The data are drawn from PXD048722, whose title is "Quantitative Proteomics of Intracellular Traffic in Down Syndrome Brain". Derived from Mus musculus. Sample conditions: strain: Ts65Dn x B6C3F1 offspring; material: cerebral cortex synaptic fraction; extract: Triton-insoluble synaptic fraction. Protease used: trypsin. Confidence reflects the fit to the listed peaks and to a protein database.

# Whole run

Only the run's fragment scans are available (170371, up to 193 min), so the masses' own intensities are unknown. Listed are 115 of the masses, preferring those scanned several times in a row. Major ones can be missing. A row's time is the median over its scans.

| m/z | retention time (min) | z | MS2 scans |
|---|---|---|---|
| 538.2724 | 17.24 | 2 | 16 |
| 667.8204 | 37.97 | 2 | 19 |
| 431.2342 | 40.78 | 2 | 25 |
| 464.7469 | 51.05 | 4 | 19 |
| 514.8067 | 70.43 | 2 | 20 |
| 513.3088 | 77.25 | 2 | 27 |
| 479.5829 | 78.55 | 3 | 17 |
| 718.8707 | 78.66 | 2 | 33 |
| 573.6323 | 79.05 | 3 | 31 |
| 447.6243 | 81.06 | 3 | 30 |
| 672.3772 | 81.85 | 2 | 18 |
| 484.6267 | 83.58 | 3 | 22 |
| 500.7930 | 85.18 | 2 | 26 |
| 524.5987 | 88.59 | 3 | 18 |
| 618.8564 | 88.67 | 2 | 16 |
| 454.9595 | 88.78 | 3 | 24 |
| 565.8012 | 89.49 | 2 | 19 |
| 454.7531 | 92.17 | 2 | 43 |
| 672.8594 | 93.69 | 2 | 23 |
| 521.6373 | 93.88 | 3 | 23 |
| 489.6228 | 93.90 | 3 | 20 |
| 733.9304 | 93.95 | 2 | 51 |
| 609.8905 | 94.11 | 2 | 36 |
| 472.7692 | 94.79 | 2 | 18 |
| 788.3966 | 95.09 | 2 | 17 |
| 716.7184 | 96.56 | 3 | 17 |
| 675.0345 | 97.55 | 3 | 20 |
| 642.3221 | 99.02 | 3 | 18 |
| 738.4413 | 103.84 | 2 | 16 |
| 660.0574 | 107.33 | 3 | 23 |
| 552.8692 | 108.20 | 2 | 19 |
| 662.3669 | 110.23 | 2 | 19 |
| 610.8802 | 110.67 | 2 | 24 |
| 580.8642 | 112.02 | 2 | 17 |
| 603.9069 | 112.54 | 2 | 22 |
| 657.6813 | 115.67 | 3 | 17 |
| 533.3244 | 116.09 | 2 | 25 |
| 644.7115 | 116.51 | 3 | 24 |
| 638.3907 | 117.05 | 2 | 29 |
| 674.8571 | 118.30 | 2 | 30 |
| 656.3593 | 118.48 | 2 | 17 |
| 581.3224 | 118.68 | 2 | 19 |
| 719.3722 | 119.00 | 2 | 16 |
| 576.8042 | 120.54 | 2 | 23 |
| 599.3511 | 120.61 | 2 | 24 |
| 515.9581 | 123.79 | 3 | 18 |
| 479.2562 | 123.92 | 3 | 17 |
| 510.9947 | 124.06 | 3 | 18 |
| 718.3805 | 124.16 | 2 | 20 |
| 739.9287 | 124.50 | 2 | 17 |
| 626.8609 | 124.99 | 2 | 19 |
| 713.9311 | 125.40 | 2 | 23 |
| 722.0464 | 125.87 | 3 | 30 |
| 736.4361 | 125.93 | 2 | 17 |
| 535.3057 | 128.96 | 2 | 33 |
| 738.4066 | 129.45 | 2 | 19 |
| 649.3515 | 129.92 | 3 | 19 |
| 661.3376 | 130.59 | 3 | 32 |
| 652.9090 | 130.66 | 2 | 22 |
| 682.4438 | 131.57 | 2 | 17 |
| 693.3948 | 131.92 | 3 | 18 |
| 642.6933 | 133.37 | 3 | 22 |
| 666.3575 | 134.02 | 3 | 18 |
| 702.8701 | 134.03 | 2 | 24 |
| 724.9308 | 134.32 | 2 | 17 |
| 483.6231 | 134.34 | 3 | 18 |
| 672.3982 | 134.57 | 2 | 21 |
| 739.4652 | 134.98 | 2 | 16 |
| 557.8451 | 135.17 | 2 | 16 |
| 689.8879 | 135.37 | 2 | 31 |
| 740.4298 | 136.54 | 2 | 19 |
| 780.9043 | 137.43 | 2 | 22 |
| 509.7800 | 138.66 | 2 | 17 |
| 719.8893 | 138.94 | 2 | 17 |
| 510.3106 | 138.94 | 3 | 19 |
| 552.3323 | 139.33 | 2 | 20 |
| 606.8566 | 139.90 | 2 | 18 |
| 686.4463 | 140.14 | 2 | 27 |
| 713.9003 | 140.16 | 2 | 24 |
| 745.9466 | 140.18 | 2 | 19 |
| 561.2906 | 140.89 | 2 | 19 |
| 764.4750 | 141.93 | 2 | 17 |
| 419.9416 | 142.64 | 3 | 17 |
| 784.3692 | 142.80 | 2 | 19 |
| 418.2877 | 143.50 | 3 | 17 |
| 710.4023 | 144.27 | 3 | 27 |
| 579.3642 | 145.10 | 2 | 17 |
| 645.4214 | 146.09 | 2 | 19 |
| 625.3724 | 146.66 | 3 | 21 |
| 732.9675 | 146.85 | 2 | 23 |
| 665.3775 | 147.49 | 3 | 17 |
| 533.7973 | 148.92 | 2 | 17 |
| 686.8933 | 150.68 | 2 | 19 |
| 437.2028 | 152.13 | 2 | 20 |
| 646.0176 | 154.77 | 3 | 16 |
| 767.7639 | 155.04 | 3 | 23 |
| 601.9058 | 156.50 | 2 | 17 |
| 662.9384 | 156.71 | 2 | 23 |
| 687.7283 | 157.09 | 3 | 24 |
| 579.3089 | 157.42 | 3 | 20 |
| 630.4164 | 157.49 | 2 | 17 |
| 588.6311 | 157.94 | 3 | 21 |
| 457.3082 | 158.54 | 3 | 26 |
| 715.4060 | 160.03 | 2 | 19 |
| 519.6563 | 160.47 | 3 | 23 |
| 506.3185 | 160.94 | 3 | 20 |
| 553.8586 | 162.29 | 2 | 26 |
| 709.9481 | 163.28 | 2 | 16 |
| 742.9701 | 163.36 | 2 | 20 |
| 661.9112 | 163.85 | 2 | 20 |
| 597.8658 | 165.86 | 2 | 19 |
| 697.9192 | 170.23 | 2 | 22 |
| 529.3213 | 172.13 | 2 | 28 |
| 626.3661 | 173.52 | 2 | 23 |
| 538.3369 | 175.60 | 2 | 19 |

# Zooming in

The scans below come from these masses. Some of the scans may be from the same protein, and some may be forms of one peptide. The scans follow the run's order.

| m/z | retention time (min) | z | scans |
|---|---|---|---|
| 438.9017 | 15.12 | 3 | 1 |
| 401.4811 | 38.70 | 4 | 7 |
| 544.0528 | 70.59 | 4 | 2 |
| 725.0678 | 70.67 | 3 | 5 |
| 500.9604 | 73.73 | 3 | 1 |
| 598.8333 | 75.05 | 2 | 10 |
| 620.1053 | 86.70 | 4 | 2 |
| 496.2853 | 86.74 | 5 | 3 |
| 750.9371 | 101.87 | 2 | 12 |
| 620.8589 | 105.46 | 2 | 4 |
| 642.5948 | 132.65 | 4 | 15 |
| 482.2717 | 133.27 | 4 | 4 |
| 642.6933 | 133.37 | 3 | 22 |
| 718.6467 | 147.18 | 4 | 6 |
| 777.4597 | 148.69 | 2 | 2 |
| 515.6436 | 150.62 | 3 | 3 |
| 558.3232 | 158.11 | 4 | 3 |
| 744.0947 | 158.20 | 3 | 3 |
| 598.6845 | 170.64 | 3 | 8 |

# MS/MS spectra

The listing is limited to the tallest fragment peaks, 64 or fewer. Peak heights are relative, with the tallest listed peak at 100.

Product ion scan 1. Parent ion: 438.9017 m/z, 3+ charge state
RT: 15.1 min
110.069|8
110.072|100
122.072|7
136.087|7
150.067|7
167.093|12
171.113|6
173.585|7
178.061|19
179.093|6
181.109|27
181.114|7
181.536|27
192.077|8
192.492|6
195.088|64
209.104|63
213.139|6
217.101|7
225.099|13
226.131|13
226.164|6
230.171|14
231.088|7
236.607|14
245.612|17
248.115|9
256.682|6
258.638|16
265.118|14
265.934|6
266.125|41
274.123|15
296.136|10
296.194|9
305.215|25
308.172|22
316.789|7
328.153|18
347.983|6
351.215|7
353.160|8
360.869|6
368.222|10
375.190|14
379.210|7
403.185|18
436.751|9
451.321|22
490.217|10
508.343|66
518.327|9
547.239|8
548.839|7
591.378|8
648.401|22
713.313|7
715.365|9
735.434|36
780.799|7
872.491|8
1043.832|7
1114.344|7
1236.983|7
Fragment annotation: 110.07 [imm(H)] | 508.34 [y2] | 266.13 [GHA internal] | 735.43 [y5-CH4SO] | 305.22 [whole tag] | 648.40 [y4-CH4SO] | 308.17 [b3] | 451.32 [y1] | 403.19 [GHAH internal] | 258.64 [b5++] | 296.14 [AHS internal] | 353.16 [AHSG internal] | 591.38 [y3-CH4SO] | 872.49 [y6-CH4SO] | 379.21 [b4] | 351.22 [a4] | 226.16 [y1++] | 171.11 [b2]
Putative IDs:
1) IGHAHSGM(+15.99)GK(+304.21) (near certain, 99%)
From: Synapsin-2 (Syn2, Q64332)

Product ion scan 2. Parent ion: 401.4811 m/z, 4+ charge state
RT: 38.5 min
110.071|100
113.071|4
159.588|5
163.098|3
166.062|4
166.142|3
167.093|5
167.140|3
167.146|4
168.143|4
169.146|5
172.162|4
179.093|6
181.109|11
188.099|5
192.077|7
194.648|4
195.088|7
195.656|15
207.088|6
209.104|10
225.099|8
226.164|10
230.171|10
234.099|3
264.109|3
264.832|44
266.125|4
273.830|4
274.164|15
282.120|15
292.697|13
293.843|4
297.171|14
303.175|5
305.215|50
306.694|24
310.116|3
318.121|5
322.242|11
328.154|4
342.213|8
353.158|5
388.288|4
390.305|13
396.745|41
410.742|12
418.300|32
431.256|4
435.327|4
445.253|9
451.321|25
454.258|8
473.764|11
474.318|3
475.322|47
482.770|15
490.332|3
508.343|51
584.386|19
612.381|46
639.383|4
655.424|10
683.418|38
Compared with scan 1, the neutral mass is about 288.21 Da heavier. The peaks in common include scan 1's y1, y1++ and y2.
Fragment annotation: 110.07 [imm(H)] | 508.34 [y2] | 305.22 [whole tag] | 475.32 [b2] | 612.38 [b3] | 683.42 [b4] | 418.30 [b1] | 451.32 [y1] | 306.69 [b3++] | 584.39 [a3] | 282.12 [HSG internal] | 482.77 [b7++] | 274.16 [b5+++] | 390.31 [a1] | 410.74 [b5++] | 473.76 [b7-H2O++] | 181.11 [HA-CO internal] | 655.42 [a4] | 209.10 [HA internal] | 226.16 [y1++] | 445.25 [b6-H2O++] | 454.26 [b6++] | 225.10 [HS internal] | 342.21 [b4++] | 195.09 [GH internal] | 207.09 [HS-H2O internal] | 167.09 [GH-CO internal] | 353.16 [AHSG internal] | 303.18 [b6+++] | 266.13 [GHA internal] | 639.38 [y3] | 264.11 [HSG-H2O internal] | 490.33 [y2-H2O]
Putative IDs:
1) (+304.21)-IGHAHSGMGK(+304.21) (near certain, 99%)
From: Synapsin-2 (Syn2, Q64332)

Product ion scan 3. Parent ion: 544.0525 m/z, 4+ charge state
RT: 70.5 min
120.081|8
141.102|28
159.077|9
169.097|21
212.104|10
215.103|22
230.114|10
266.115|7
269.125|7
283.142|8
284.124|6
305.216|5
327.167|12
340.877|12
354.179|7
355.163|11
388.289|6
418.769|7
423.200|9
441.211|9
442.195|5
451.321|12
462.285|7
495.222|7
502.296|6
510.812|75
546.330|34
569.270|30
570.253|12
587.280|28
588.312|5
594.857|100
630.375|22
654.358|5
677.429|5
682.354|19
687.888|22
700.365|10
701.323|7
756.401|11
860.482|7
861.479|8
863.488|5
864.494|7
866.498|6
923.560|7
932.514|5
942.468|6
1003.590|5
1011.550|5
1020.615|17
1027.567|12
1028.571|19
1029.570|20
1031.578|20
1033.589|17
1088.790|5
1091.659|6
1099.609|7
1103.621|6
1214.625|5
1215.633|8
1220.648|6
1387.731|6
Fragment annotation: 594.86 [y9++] | 510.81 [y7++] | 546.33 [y8++] | 569.27 [b7-H2O] | 587.28 [b7] | 141.10 [AP-CO internal] | 630.38 [y10++] | 687.89 [y11++] | 215.10 [VD internal] | 169.10 [AP internal] | 682.35 [b8-H2O] | 1020.62 [y7] | 340.88 [y7+++] | 327.17 [APSA internal] | 570.25 [b7-NH3] | 451.32 [y1] | 355.16 [b4-NH3] | 230.11 [b2] | 700.37 [b8] | 212.10 [b2-H2O] | 441.21 [b5-H2O] | 159.08 [AS internal] | 283.14 [b3-H2O] | 418.77 [y5++] | 923.56 [y6] | 462.29 [y6++] | 354.18 [b4-H2O] | 284.12 [b3-NH3] | 502.30 [y7-NH3++] | 1091.66 [y8] | 677.43 [y3-NH3] | 1003.59 [y7-NH3] | 305.22 [whole tag] | 442.20 [b5-NH3]
Putative IDs:
1) QTAASAGLVDAPAPSAASRK(+304.21) (near certain, 99%)
From: Synapsin-2 (Syn2, Q64332)

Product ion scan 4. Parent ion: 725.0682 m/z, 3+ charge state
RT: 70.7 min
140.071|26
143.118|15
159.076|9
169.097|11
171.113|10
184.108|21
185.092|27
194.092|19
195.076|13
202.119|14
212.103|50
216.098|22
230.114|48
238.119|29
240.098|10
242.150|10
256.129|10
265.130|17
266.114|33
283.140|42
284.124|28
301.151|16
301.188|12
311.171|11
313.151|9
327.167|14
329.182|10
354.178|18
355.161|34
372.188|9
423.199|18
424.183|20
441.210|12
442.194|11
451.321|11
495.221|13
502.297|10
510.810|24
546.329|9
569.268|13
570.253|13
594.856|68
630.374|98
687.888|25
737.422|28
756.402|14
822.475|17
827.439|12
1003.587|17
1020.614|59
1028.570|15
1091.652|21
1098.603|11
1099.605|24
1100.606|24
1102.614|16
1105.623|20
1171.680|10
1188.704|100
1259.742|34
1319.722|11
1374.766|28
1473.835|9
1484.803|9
The same neutral mass as scan 3, in a different charge state and at about the same time. Recurring here: scan 3's y1, y7, y7++, y8, y8++, y9++, y10++ and y11++.
Fragment annotation: 1188.70 [y9] | 630.37 [y10++] | 594.86 [y9++] | 1020.61 [y7] | 212.10 [b2-H2O] | 230.11 [b2] | 283.14 [b3-H2O] | 1259.74 [y10] | 355.16 [b4-NH3] | 238.12 [APS-H2O internal] | 1374.77 [y11] | 284.12 [b3-NH3] | 737.42 [y12++] | 185.09 [PS internal] | 687.89 [y11++] | 510.81 [y7++] | 216.10 [SAG internal] | 1091.65 [y8] | 354.18 [b4-H2O] | 1003.59 [y7-NH3] | 822.48 [y14++] | 301.15 [b3] | 143.12 [GL-CO internal] | 327.17 [APSA internal] | 202.12 [a2] | 570.25 [b7-NH3] | 569.27 [b7-H2O] | 441.21 [b5-H2O] | 451.32 [y1] | 442.19 [b5-NH3] | 169.10 [AP internal] | 171.11 [GL internal] | 256.13 [APS internal] | 1171.68 [y9-NH3] | 242.15 [AGL internal] | 329.18 [SAGL internal] | 502.30 [y7-NH3++] | 1473.84 [y12] | 372.19 [b4] | 159.08 [AS internal] | 546.33 [y8++]
Putative IDs:
1) QTAASAGLVDAPAPSAASRK(+304.21) (near certain, 99%)
From: Synapsin-2 (Syn2, Q64332)

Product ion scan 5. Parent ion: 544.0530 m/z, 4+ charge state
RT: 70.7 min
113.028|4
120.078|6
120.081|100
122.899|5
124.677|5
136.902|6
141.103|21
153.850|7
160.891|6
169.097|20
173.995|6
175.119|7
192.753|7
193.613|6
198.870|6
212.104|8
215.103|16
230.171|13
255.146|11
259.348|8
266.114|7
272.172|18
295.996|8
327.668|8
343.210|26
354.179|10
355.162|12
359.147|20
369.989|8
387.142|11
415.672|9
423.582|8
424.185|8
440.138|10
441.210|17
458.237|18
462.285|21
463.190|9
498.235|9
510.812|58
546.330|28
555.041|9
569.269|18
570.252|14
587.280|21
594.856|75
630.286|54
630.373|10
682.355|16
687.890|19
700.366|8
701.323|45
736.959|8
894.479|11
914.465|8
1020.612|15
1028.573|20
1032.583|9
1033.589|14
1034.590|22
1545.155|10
The same neutral mass as scan 4, at another charge and at about the same time. Recurring here: that scan's y7, y7++, y8++, y9++, y10++ and y11++.
Fragment annotation: 594.86 [y9++] | 510.81 [y7++] | 546.33 [y8++] | 587.28 [b7] | 462.29 [y6++] | 687.89 [y11++] | 569.27 [b7-H2O] | 441.21 [b5-H2O] | 682.36 [b8-H2O] | 1020.61 [y7] | 570.25 [b7-NH3] | 355.16 [b4-NH3] | 354.18 [b4-H2O] | 630.37 [y10++] | 212.10 [b2-H2O] | 914.47 [b10] | 700.37 [b8]
Putative IDs:
1) QTAASAGLVDAPAPSAASRK(+304.21) (very likely, 90%)
From: Synapsin-2 (Syn2, Q64332)

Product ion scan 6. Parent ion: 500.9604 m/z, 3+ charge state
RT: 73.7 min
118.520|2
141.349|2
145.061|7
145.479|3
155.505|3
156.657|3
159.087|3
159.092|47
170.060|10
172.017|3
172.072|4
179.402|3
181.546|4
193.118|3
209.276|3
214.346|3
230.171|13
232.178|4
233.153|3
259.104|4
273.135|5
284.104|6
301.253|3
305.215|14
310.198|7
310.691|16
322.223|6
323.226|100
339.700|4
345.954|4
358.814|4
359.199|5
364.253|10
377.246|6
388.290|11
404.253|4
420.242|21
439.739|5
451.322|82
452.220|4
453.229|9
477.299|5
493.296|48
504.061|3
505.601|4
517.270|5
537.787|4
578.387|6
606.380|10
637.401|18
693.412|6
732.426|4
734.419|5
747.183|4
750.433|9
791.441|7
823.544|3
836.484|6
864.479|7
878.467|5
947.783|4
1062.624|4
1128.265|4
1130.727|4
Fragment annotation: 451.32 [y1] | 493.30 [b2] | 159.09 [imm(W)] | 637.40 [y2] | 310.69 [y2-NH3++] | 305.22 [whole tag] | 606.38 [b3] | 750.43 [b5] | 145.06 [SG internal] | 791.44 [y4-NH3] | 864.48 [b6] | 578.39 [a3] | 836.48 [a6] | 693.41 [b4] | 878.47 [y5-NH3] | 734.42 [y3-NH3] | 439.74 [y5-NH3++] | 259.10 [SGN internal] | 172.07 [GN internal] | 732.43 [b5-H2O]
Putative IDs:
1) (+304.21)-TSISGNWK(+304.21) (near certain, 98%)
From: Synapsin-2 (Syn2, Q64332) (or a close relative)

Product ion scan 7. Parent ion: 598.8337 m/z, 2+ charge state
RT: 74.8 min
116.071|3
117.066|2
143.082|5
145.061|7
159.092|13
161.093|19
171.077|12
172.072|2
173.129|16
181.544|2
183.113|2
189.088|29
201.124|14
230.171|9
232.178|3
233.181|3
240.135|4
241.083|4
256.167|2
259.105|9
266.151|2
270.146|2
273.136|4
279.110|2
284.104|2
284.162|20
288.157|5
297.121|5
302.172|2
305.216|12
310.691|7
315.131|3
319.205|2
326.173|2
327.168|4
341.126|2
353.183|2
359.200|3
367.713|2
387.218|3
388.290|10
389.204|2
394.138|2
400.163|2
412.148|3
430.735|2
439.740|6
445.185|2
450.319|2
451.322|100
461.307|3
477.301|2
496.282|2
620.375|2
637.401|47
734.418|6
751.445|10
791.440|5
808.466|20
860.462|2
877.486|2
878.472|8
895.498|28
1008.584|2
Against scan 6, this peptide measures about 304.21 Da lighter. Recurring here: scan 6's y1 and y2. Moved by the same mass: that scan's b2 to 189.09, b3 to 302.17, b4 to 389.20.
Fragment annotation: 451.32 [y1] | 637.40 [y2] | 189.09 [b2] | 895.50 [y5] | 808.47 [y4] | 284.16 [b3-H2O] | 161.09 [a2] | 173.13 [SI-CO internal] | 201.12 [SI internal] | 159.09 [imm(W)] | 171.08 [b2-H2O] | 305.22 [whole tag] | 751.45 [y3] | 259.11 [SGN internal] | 878.47 [y5-NH3] | 145.06 [SG internal] | 439.74 [y5-NH3++] | 734.42 [y3-NH3] | 791.44 [y4-NH3] | 288.16 [SIS internal] | 117.07 [SG-CO internal] | 620.38 [y2-NH3] | 445.19 [SGNW internal] | 302.17 [b3] | 183.11 [SI-H2O internal] | 270.15 [SIS-H2O internal] | 877.49 [y5-H2O] | 389.20 [b4] | 496.28 [y6-NH3++] | 1008.58 [y6] | 172.07 [GN internal]
Putative IDs:
1) TSISGNWK(+304.21) (near certain, 99%)
From: Synapsin-2 (Syn2, Q64332) (or a close relative)

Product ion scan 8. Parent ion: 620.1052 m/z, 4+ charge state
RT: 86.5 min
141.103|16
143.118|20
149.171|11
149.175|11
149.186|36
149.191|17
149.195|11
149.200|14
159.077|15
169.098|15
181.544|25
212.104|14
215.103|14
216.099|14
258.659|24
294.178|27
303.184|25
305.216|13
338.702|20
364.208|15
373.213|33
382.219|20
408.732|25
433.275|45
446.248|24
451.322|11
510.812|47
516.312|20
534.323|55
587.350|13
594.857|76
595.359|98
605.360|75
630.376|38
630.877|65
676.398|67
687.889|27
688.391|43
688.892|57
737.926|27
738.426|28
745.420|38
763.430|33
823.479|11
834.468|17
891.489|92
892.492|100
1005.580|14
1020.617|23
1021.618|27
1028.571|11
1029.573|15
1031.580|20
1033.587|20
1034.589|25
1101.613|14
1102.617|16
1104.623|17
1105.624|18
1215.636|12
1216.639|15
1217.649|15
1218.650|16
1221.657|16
Against scan 5, this peptide measures about 304.21 Da heavier. Shared peaks include scan 5's y7, y7++, y9++, y10++ and y11++. Moved by the same mass: that scan's b7 to 891.49.
Fragment annotation: 892.49 [b7 isotope] | 595.36 [y9++ isotope] | 891.49 [b7] | 594.86 [y9++] | 605.36 [b3] | 676.40 [b4] | 688.89 [y11++ 2nd isotope] | 534.32 [b2] | 510.81 [y7++] | 433.28 [b1] | 688.39 [y11++ isotope] | 745.42 [b5-H2O] | 630.38 [y10++] | 763.43 [b5] | 687.89 [y11++] | 1021.62 [y7 isotope] | 1020.62 [y7] | 516.31 [b2-H2O] | 834.47 [b6] | 141.10 [AP-CO internal] | 169.10 [AP internal] | 159.08 [AS internal] | 216.10 [SAG internal] | 215.10 [VD internal] | 587.35 [b3-H2O] | 305.22 [whole tag] | 451.32 [y1]
Putative IDs:
1) (+304.21)-QTAASAGLVDAPAPSAASRK(+304.21) (near certain, 99%)
From: Synapsin-2 (Syn2, Q64332)

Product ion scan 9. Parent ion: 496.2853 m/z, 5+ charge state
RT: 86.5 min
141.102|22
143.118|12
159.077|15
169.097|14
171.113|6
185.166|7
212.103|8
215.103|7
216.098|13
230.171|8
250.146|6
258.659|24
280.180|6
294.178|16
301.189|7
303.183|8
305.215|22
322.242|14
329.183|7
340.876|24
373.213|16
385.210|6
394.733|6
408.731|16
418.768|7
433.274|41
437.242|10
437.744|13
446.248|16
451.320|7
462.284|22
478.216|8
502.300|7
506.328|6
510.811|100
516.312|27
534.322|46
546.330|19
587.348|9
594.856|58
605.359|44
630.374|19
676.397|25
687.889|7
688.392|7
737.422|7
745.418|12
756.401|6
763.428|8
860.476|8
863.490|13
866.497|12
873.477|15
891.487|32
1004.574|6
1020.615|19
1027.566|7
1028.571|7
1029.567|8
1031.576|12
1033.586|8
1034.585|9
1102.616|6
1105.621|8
The same neutral mass as scan 8, at another charge and at about the same time. The peaks in common include that scan's b5, b7, y1, y7, y7++, y9++, y10++ and y11++.
Fragment annotation: 510.81 [y7++] | 594.86 [y9++] | 534.32 [b2] | 605.36 [b3] | 433.27 [b1] | 891.49 [b7] | 516.31 [b2-H2O] | 676.40 [b4] | 340.88 [y7+++] | 305.22 [whole tag] | 141.10 [AP-CO internal] | 462.28 [y6++] | 546.33 [y8++] | 1020.62 [y7] | 630.37 [y10++] | 873.48 [b7-H2O] | 159.08 [AS internal] | 169.10 [AP internal] | 216.10 [SAG internal] | 863.49 [a7] | 143.12 [GL-CO internal] | 745.42 [b5-H2O] | 587.35 [b3-H2O] | 763.43 [b5] | 688.39 [y11++ isotope] | 329.18 [SAGL internal] | 502.30 [y7-NH3++] | 418.77 [y5++] | 737.42 [y12++] | 687.89 [y11++] | 215.10 [VD internal] | 451.32 [y1] | 1004.57 [b8] | 171.11 [GL internal] | 506.33 [a2] | 385.21 [GLVD internal]
Putative IDs:
1) (+304.21)-QTAASAGLVDAPAPSAASRK(+304.21) (near certain, 99%)
From: Synapsin-2 (Syn2, Q64332)

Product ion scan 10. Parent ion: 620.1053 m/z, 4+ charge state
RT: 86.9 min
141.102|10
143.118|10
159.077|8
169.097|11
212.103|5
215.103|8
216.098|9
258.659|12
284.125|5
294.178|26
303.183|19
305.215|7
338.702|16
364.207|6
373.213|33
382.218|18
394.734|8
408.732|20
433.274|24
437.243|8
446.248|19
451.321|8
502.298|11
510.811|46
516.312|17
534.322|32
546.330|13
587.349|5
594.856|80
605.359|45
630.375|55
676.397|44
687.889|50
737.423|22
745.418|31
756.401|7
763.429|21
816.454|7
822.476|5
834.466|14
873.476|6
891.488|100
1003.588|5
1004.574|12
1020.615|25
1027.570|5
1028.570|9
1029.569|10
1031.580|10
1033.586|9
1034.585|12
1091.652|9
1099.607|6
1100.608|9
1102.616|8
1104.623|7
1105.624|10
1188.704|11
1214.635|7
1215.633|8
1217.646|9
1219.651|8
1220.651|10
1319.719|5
Same precursor as scan 8 and at about the same time. Recurring here: that scan's b6, b7, y1, y7, y7++, y9++, y10++ and y11++.
Fragment annotation: 891.49 [b7] | 594.86 [y9++] | 630.38 [y10++] | 687.89 [y11++] | 510.81 [y7++] | 605.36 [b3] | 676.40 [b4] | 534.32 [b2] | 745.42 [b5-H2O] | 1020.62 [y7] | 433.27 [b1] | 737.42 [y12++] | 763.43 [b5] | 516.31 [b2-H2O] | 834.47 [b6] | 546.33 [y8++] | 1004.57 [b8] | 169.10 [AP internal] | 502.30 [y7-NH3++] | 1188.70 [y9] | 141.10 [AP-CO internal] | 1091.65 [y8] | 216.10 [SAG internal] | 159.08 [AS internal] | 215.10 [VD internal] | 451.32 [y1] | 816.45 [b6-H2O] | 305.22 [whole tag] | 873.48 [b7-H2O] | 587.35 [b3-H2O] | 822.48 [y14++] | 1003.59 [y7-NH3] | 284.13 [DAP internal]
Putative IDs:
1) (+304.21)-QTAASAGLVDAPAPSAASRK(+304.21) (near certain, 99%)
From: Synapsin-2 (Syn2, Q64332)

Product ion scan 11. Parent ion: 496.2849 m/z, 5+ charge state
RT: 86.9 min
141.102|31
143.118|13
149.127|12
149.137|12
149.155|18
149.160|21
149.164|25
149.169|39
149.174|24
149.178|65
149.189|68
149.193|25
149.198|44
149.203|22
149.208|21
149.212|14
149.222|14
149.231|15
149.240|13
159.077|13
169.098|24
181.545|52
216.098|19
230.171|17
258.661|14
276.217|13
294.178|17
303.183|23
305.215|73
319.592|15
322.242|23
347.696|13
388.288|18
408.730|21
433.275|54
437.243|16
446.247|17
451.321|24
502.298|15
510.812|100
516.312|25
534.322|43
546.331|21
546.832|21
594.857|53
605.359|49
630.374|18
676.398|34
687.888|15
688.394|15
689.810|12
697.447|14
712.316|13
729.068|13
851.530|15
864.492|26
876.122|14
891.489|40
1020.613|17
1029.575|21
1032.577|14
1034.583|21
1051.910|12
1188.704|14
The same precursor as scan 9 and at about the same time. Recurring here: that scan's b7, y1, y7, y7++, y8++, y9++, y10++ and y11++.
Fragment annotation: 510.81 [y7++] | 305.22 [whole tag] | 433.28 [b1] | 594.86 [y9++] | 605.36 [b3] | 534.32 [b2] | 891.49 [b7] | 676.40 [b4] | 516.31 [b2-H2O] | 451.32 [y1] | 546.83 [y8++ isotope] | 546.33 [y8++] | 216.10 [SAG internal] | 630.37 [y10++] | 1020.61 [y7] | 688.39 [y11++ isotope] | 687.89 [y11++] | 502.30 [y7-NH3++] | 1188.70 [y9]
Putative IDs:
1) (+304.21)-QTAASAGLVDAPAPSAASRK(+304.21) (near certain, 99%)
From: Synapsin-2 (Syn2, Q64332)

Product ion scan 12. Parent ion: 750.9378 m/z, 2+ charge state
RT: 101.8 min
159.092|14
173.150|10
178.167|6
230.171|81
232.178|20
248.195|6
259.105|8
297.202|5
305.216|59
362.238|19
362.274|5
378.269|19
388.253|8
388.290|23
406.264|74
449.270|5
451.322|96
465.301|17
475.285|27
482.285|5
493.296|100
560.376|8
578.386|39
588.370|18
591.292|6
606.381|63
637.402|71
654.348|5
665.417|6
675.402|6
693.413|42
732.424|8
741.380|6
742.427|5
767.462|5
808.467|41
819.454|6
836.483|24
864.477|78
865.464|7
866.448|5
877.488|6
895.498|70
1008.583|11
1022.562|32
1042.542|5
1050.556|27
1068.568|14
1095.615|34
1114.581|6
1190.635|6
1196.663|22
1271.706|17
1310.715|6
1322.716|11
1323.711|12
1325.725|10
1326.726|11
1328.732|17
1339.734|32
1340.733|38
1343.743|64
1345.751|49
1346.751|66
Same neutral mass as scan 6, at another charge, but 28 min later. The peaks in common include that scan's b2, b3, b4, b6, y1 and y2.
Fragment annotation: 493.30 [b2] | 451.32 [y1] | 864.48 [b6] | 406.26 [b1] | 637.40 [y2] | 895.50 [y5] | 606.38 [b3] | 305.22 [whole tag] | 693.41 [b4] | 808.47 [y4] | 578.39 [a3] | 1095.62 [y7] | 1022.56 [a7] | 1050.56 [b7] | 475.29 [b2-H2O] | 836.48 [a6] | 378.27 [a1] | 588.37 [b3-H2O] | 465.30 [a2] | 159.09 [imm(W)] | 1008.58 [y6] | 732.42 [b5-H2O] | 259.11 [SGN internal] | 877.49 [y5-H2O] | 665.42 [a4] | 675.40 [b4-H2O] | 742.43 [precursor-NH3++]
Putative IDs:
1) (+304.21)-TSISGNWK(+304.21) (near certain, 99%)
From: Synapsin-2 (Syn2, Q64332) (or a close relative)

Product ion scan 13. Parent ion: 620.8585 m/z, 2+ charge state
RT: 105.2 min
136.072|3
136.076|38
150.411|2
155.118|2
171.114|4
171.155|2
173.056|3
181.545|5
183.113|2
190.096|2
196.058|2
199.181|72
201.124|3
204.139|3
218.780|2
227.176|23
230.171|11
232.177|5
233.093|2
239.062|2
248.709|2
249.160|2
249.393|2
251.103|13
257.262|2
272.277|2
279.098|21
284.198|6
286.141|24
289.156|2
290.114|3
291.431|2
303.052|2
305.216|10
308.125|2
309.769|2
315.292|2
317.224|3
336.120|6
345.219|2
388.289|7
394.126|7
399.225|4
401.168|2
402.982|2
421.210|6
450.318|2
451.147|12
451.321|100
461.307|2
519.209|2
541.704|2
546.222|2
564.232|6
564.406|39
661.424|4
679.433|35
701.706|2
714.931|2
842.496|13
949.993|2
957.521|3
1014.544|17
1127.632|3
Fragment annotation: 451.32 [y1] | 199.18 [a2] | 564.41 [y2] | 136.08 [imm(Y)] | 679.43 [y3] | 286.14 [LGD internal] | 227.18 [b2] | 279.10 [DY internal] | 1014.54 [y6] | 251.10 [DY-CO internal] | 842.50 [y4] | 451.15 [GDYD internal] | 305.22 [whole tag] | 394.13 [DYD internal] | 336.12 [GDY internal] | 284.20 [b3] | 399.23 [b4] | 171.11 [LG internal] | 661.42 [y3-H2O] | 957.52 [y5] | 173.06 [GD internal] | 1127.63 [y7]
Putative IDs:
1) ILGDYDIK(+304.21) (near certain, 99%)
From: Synapsin-2 (Syn2, Q64332)

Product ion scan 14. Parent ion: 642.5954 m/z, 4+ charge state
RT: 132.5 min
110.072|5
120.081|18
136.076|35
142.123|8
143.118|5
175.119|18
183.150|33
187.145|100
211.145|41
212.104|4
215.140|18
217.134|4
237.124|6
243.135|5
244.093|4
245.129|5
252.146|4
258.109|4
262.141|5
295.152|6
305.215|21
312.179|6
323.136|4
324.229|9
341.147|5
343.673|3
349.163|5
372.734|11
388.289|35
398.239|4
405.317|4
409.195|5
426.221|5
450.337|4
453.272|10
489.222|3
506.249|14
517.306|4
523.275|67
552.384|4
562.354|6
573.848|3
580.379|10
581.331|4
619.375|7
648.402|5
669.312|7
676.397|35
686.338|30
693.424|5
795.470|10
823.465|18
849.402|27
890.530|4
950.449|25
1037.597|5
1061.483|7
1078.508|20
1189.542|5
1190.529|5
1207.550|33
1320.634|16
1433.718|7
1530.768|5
Fragment annotation: 187.15 [a2] | 523.28 [y4] | 211.15 [PL internal] | 676.40 [GGEK(+304.21) internal] | 136.08 [imm(Y)] | 1207.55 [y9] | 183.15 [PL-CO internal] | 686.34 [y5] | 849.40 [y6] | 950.45 [y7] | 305.22 [whole tag] | 1078.51 [y8] | 120.08 [imm(F)] | 215.14 [b2] | 175.12 [y1] | 1320.63 [y10] | 506.25 [y4-NH3] | 453.27 [PLIE internal] | 580.38 [K(+304.21)F internal] | 324.23 [PLI internal] | 669.31 [y5-NH3] | 619.38 [GEK(+304.21) internal] | 1433.72 [y11] | 1061.48 [y8-NH3] | 295.15 [y2-NH3] | 562.35 [EK(+304.21) internal] | 312.18 [y2] | 243.14 [IE internal] | 262.14 [y4++] | 110.07 [imm(H)] | 349.16 [PNH internal] | 426.22 [y3] | 1189.54 [y9-H2O] | 1037.60 [b7] | 409.20 [y3-NH3] | 1530.77 [y12] | 1190.53 [y9-NH3] | 245.13 [FP internal] | 244.09 [GGE internal] | 890.53 [b6] | 552.38 [K(+304.21)F-CO internal] | 212.10 [PN internal] | 217.13 [FP-CO internal] | 258.11 [EQ internal] | 581.33 [PLIEQ internal] | 343.67 [y5++]
Putative IDs:
1) TLGGEK(+304.21)FPLIEQTYYPNHR (near certain, 99%)
From: Synapsin-2 (Syn2, Q64332)

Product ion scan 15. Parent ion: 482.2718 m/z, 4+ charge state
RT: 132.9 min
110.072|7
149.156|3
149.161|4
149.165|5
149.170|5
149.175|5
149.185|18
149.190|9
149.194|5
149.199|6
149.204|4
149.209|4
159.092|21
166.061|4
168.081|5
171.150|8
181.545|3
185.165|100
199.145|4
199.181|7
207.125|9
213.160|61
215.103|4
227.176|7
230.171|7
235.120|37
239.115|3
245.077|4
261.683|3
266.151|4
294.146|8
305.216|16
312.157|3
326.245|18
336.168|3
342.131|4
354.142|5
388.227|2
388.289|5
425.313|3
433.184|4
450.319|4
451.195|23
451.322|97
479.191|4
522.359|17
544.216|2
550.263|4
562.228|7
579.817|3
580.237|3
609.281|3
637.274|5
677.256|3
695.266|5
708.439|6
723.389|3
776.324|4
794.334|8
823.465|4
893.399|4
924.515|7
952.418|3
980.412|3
Fragment annotation: 185.17 [a2] | 451.32 [y1] | 213.16 [b2] | 235.12 [PH internal] | 451.20 [PHTD internal] | 159.09 [imm(W)] | 326.25 [b3] | 522.36 [y2] | 305.22 [whole tag] | 207.13 [PH-CO internal] | 171.15 [VV-CO internal] | 227.18 [LL internal] | 110.07 [imm(H)] | 924.52 [y5] | 199.18 [LL-CO internal] | 708.44 [y3] | 354.14 [HTD internal] | 637.27 [PHTDW internal] | 199.15 [VV internal] | 823.47 [y4] | 215.10 [VD internal] | 479.19 [DEPH internal] | 245.08 [DE internal] | 342.13 [DEP internal] | 239.12 [HT internal] | 336.17 [PHT internal] | 425.31 [b4] | 261.68 [y2++] | 579.82 [y7++]
Putative IDs:
1) VLLVVDEPHTDWAK(+304.21) (near certain, 99%)
From: Synapsin-2 (Syn2, Q64332)

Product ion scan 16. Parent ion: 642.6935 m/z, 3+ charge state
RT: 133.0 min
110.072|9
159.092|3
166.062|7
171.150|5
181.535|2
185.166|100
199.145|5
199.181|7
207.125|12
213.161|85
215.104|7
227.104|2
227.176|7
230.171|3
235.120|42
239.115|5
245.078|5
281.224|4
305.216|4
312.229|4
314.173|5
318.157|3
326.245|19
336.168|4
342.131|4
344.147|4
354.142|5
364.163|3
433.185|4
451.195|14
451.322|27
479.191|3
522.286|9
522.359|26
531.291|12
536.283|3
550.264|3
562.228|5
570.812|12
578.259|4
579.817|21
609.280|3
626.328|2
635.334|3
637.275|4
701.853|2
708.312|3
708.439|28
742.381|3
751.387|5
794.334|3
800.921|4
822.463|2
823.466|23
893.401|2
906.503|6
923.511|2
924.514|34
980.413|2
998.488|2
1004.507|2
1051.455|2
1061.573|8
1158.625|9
Same neutral mass as scan 15, in a different charge state and at about the same time. Recurring here: that scan's b2, b3, y1, y2, y3, y4, y5 and y7++.
Fragment annotation: 185.17 [a2] | 213.16 [b2] | 235.12 [PH internal] | 924.51 [y5] | 708.44 [y3] | 451.32 [y1] | 522.36 [y2] | 823.47 [y4] | 579.82 [y7++] | 326.25 [b3] | 451.20 [PHTD internal] | 207.13 [PH-CO internal] | 570.81 [y7-H2O++] | 531.29 [y6++] | 522.29 [y6-H2O++] | 1158.63 [y7] | 110.07 [imm(H)] | 1061.57 [y6] | 199.18 [LL-CO internal] | 215.10 [VD internal] | 227.18 [LL internal] | 906.50 [y5-H2O] | 239.12 [HT internal] | 171.15 [VV-CO internal] | 354.14 [HTD internal] | 199.15 [VV internal] | 751.39 [y10++] | 314.17 [VVD internal] | 245.08 [DE internal] | 336.17 [PHT internal] | 342.13 [DEP internal] | 344.15 [VDE internal] | 305.22 [whole tag] | 312.23 [LVV internal] | 637.28 [PHTDW internal] | 800.92 [y11++] | 742.38 [y10-H2O++] | 708.31 [PHTDWA internal] | 635.33 [y8-H2O++] | 479.19 [DEPH internal] | 364.16 [EPH internal] | 318.16 [PHT-H2O internal] | 159.09 [imm(W)] | 227.10 [EP internal] | 701.85 [y9++]
Putative IDs:
1) VLLVVDEPHTDWAK(+304.21) (near certain, 99%)
From: Synapsin-2 (Syn2, Q64332)

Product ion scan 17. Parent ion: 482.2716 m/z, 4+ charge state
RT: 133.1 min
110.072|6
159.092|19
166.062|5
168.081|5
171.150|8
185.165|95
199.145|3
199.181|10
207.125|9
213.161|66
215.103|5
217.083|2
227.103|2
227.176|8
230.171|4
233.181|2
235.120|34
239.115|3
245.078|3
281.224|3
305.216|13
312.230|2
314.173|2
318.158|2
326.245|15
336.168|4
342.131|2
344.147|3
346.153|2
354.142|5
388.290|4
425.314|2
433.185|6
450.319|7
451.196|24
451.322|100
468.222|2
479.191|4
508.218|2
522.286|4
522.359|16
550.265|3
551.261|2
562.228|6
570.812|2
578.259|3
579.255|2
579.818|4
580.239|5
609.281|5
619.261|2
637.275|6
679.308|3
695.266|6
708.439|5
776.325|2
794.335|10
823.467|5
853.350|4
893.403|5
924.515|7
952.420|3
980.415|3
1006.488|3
The same precursor as scan 15 and at about the same time. Shared peaks include that scan's b3, b4, y1, y2, y3, y4, y5 and y7++.
Fragment annotation: 451.32 [y1] | 185.17 [a2] | 213.16 [b2] | 235.12 [PH internal] | 451.20 [PHTD internal] | 159.09 [imm(W)] | 522.36 [y2] | 326.25 [b3] | 305.22 [whole tag] | 199.18 [LL-CO internal] | 207.13 [PH-CO internal] | 171.15 [VV-CO internal] | 227.18 [LL internal] | 924.52 [y5] | 637.28 [PHTDW internal] | 110.07 [imm(H)] | 215.10 [VD internal] | 354.14 [HTD internal] | 823.47 [y4] | 708.44 [y3] | 579.82 [y7++] | 336.17 [PHT internal] | 479.19 [DEPH internal] | 522.29 [y6-H2O++] | 199.15 [VV internal] | 239.12 [HT internal] | 245.08 [DE internal] | 344.15 [VDE internal] | 342.13 [DEP internal] | 425.31 [b4] | 318.16 [PHT-H2O internal] | 312.23 [LVV internal] | 227.10 [EP internal] | 570.81 [y7-H2O++] | 314.17 [VVD internal] | 217.08 [TD internal]
Putative IDs:
1) VLLVVDEPHTDWAK(+304.21) (near certain, 99%)
From: Synapsin-2 (Syn2, Q64332)

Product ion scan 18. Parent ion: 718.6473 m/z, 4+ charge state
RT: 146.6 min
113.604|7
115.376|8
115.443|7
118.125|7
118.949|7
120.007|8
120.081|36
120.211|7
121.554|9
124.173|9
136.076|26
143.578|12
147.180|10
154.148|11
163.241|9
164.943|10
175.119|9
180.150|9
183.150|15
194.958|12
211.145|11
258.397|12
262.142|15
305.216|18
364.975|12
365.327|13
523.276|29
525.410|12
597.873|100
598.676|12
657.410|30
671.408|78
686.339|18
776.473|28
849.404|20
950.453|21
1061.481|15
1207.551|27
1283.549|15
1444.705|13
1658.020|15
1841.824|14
Against scan 14, the neutral mass is about 304.21 Da heavier. Shared peaks include that scan's y1, y4, y4++, y5, y6, y7 and y9.
Fragment annotation: 597.87 [b6++] | 671.41 [b7++] | 120.08 [imm(F)] | 523.28 [y4] | 776.47 [b9++] | 1207.55 [y9] | 136.08 [imm(Y)] | 950.45 [y7] | 849.40 [y6] | 686.34 [y5] | 305.22 [whole tag] | 1061.48 [y8-NH3] | 262.14 [y4++] | 183.15 [PL-CO internal] | 211.15 [PL internal] | 175.12 [y1]
Putative IDs:
1) (+304.21)-TLGGEK(+304.21)FPLIEQTYYPNHR (near certain, 99%)
From: Synapsin-2 (Syn2, Q64332)

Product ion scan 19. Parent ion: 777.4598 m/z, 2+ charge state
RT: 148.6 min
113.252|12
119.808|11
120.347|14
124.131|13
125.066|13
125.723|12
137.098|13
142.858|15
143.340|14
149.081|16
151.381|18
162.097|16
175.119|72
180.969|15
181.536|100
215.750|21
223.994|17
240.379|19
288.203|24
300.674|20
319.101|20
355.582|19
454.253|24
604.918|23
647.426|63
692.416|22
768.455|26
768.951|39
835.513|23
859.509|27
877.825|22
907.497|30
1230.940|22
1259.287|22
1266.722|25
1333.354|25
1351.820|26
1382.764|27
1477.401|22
Fragment annotation: 175.12 [y1] | 647.43 [y5] | 768.95 [precursor-NH3++] | 907.50 [b5] | 859.51 [y7] | 768.46 [precursor-H2O++] | 1266.72 [b8] | 288.20 [y2] | 454.25 [b5++]
Putative IDs:
1) (+304.21)-SFRPDFVLIR (very likely, 90%)
From: Synapsin-2 (Syn2, Q64332)

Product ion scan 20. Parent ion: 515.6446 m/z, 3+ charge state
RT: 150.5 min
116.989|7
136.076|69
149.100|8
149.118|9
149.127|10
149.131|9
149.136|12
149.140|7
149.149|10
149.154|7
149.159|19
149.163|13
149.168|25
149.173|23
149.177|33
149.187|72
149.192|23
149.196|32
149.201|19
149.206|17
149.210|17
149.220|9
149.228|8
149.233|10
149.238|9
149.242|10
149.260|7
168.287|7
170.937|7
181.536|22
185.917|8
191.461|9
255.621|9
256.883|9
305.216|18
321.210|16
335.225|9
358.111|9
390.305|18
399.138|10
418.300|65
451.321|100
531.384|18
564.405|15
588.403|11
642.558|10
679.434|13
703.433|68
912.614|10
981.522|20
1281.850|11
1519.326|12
Against scan 13, this peptide measures about 304.21 Da heavier. The peaks in common include scan 13's y1, y2 and y3. Shifted by that mass: scan 13's b2 to 531.38, b3 to 588.40, b4 to 703.43.
Fragment annotation: 451.32 [y1] | 136.08 [imm(Y)] | 703.43 [b4] | 418.30 [b1] | 981.52 [b6] | 305.22 [whole tag] | 531.38 [b2] | 390.31 [a1] | 564.41 [y2] | 679.43 [y3] | 588.40 [b3]
Putative IDs:
1) (+304.21)-ILGDYDIK(+304.21) (near certain, 99%)
From: Synapsin-2 (Syn2, Q64332)

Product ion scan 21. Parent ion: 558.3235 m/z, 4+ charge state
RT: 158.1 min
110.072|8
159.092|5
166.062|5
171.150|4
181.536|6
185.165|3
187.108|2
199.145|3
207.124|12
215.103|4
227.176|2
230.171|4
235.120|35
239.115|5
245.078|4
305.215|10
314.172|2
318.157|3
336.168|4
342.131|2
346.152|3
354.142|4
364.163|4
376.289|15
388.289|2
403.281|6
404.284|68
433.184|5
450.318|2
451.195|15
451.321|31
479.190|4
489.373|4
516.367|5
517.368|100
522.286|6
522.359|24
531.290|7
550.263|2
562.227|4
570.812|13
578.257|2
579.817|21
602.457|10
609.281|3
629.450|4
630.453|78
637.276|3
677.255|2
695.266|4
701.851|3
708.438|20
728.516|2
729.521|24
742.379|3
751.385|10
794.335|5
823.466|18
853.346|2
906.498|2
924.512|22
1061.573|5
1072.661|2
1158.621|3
Against scan 16, this peptide measures about 304.21 Da heavier. Shared peaks include scan 16's y4, y5, y6, y6++, y7, y7++, y9++ and y10++. Moved by the same mass: that scan's b2 to 517.37, b3 to 630.45.
Fragment annotation: 517.37 [b2] | 630.45 [b3] | 404.28 [b1] | 235.12 [PH internal] | 451.32 [y1] | 522.36 [y2] | 729.52 [b4] | 924.51 [y5] | 579.82 [y7++] | 708.44 [y3] | 823.47 [y4] | 376.29 [a1] | 451.20 [PHTD internal] | 570.81 [y7-H2O++] | 207.12 [PH-CO internal] | 305.22 [whole tag] | 602.46 [a3] | 751.39 [y10++] | 110.07 [imm(H)] | 531.29 [y6++] | 522.29 [y6-H2O++] | 159.09 [imm(W)] | 239.12 [HT internal] | 1061.57 [y6] | 171.15 [VV-CO internal] | 336.17 [PHT internal] | 489.37 [a2] | 215.10 [VD internal] | 479.19 [DEPH internal] | 245.08 [DE internal] | 354.14 [HTD internal] | 364.16 [EPH internal] | 637.28 [PHTDW internal] | 701.85 [y9++] | 742.38 [y10-H2O++] | 199.15 [VV internal] | 1158.62 [y7] | 318.16 [PHT-H2O internal] | 346.15 [EPH-H2O internal] | 187.11 [VD-CO internal] | 342.13 [DEP internal] | 906.50 [y5-H2O] | 227.18 [LL internal] | 314.17 [VVD internal] | 1072.66 [b7]
Putative IDs:
1) (+304.21)-VLLVVDEPHTDWAK(+304.21) (near certain, 99%)
From: Synapsin-2 (Syn2, Q64332)

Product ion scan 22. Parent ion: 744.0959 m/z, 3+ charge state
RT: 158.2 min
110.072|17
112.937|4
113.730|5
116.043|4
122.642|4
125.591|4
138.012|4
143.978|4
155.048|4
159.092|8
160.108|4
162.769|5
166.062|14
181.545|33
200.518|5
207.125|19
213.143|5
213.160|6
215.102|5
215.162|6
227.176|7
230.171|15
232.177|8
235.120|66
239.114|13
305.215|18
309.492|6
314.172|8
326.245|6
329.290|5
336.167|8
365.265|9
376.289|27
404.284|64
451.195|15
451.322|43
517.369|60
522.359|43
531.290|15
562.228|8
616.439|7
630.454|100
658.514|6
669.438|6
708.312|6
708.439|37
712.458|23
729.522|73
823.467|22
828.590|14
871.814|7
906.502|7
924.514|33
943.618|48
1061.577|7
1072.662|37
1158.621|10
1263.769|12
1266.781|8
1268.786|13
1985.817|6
Same neutral mass as scan 21, in a different charge state and at about the same time. The peaks in common include that scan's y1, y2, y3, y4, y5, y6, y6++ and y7.
Fragment annotation: 630.45 [b3] | 729.52 [b4] | 235.12 [PH internal] | 404.28 [b1] | 517.37 [b2] | 943.62 [b6] | 451.32 [y1] | 522.36 [y2] | 1072.66 [b7] | 708.44 [y3] | 924.51 [y5] | 376.29 [a1] | 823.47 [y4] | 207.13 [PH-CO internal] | 305.22 [whole tag] | 110.07 [imm(H)] | 531.29 [y6++] | 451.20 [PHTD internal] | 828.59 [b5] | 239.11 [HT internal] | 1158.62 [y7] | 314.17 [VVD internal] | 336.17 [PHT internal] | 159.09 [imm(W)] | 227.18 [LL internal] | 1061.58 [y6] | 906.50 [y5-H2O] | 213.16 [LV internal] | 326.25 [LLV internal] | 708.31 [PHTDWA internal] | 215.10 [VD internal]
Putative IDs:
1) (+304.21)-VLLVVDEPHTDWAK(+304.21) (near certain, 99%)
From: Synapsin-2 (Syn2, Q64332)

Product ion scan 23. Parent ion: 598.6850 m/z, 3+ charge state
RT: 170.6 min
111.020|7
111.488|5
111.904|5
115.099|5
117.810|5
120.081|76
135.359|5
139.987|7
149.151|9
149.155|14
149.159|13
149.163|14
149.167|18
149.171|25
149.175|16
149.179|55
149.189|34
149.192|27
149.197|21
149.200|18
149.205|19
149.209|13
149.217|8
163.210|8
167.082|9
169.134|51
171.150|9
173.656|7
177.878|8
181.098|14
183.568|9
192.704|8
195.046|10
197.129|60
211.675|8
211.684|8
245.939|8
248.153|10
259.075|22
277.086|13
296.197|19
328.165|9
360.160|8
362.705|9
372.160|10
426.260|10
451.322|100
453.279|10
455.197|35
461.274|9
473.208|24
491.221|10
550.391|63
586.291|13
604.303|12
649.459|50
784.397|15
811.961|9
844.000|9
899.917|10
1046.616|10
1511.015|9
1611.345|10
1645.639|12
Fragment annotation: 451.32 [y1] | 120.08 [imm(F)] | 550.39 [y2] | 649.46 [y3] | 473.21 [b4-H2O] | 259.08 [b2-H2O] | 296.20 [PVV internal] | 784.40 [b7-H2O] | 277.09 [b2] | 586.29 [b5-H2O] | 604.30 [b5] | 372.16 [b3-H2O] | 491.22 [b4]
Putative IDs:
1) EM(+15.99)LTLPTFPVVVK(+304.21) (near certain, 99%)
From: Synapsin-2 (Syn2, Q64332)

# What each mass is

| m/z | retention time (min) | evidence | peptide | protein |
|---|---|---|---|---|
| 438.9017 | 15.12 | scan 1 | IGHAHSGM(+15.99)GK(+304.21) | Syn2 |
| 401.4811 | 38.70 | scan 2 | (+304.21)-IGHAHSGMGK(+304.21) | Syn2 |
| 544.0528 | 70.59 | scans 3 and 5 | QTAASAGLVDAPAPSAASRK(+304.21) | Syn2 |
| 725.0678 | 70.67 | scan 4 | QTAASAGLVDAPAPSAASRK(+304.21) | Syn2 |
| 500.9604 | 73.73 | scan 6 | (+304.21)-TSISGNWK(+304.21) | Syn2 (or a close relative) |
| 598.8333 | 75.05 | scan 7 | TSISGNWK(+304.21) | Syn2 (or a close relative) |
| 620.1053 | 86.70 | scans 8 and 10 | (+304.21)-QTAASAGLVDAPAPSAASRK(+304.21) | Syn2 |
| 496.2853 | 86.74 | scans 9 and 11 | (+304.21)-QTAASAGLVDAPAPSAASRK(+304.21) | Syn2 |
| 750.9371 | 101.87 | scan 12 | (+304.21)-TSISGNWK(+304.21) | Syn2 (or a close relative) |
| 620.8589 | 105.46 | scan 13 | ILGDYDIK(+304.21) | Syn2 |
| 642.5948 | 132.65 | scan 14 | TLGGEK(+304.21)FPLIEQTYYPNHR | Syn2 |
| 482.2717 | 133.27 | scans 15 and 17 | VLLVVDEPHTDWAK(+304.21) | Syn2 |
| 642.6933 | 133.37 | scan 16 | VLLVVDEPHTDWAK(+304.21) | Syn2 |
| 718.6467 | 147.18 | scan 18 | (+304.21)-TLGGEK(+304.21)FPLIEQTYYPNHR | Syn2 |
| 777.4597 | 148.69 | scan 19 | (+304.21)-SFRPDFVLIR | Syn2 |
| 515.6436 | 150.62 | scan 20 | (+304.21)-ILGDYDIK(+304.21) | Syn2 |
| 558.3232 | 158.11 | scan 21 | (+304.21)-VLLVVDEPHTDWAK(+304.21) | Syn2 |
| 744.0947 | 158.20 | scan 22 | (+304.21)-VLLVVDEPHTDWAK(+304.21) | Syn2 |
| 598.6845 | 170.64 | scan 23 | EM(+15.99)LTLPTFPVVVK(+304.21) | Syn2 |

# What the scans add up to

- Scans 1, 2, 3, 4, 5, 6, 7, 8, 9, 10, 11, 12, 13, 14, 15, 16, 17, 18, 19, 20, 21, 22 and 23: 8 peptides of Synapsin-2 (Syn2, Q64332). These scans cover residues 94-113, 116-129, 136-143, 178-187, 239-280 and 330-337 of its 586 residues. 1 of the peptides could also come from a close relative.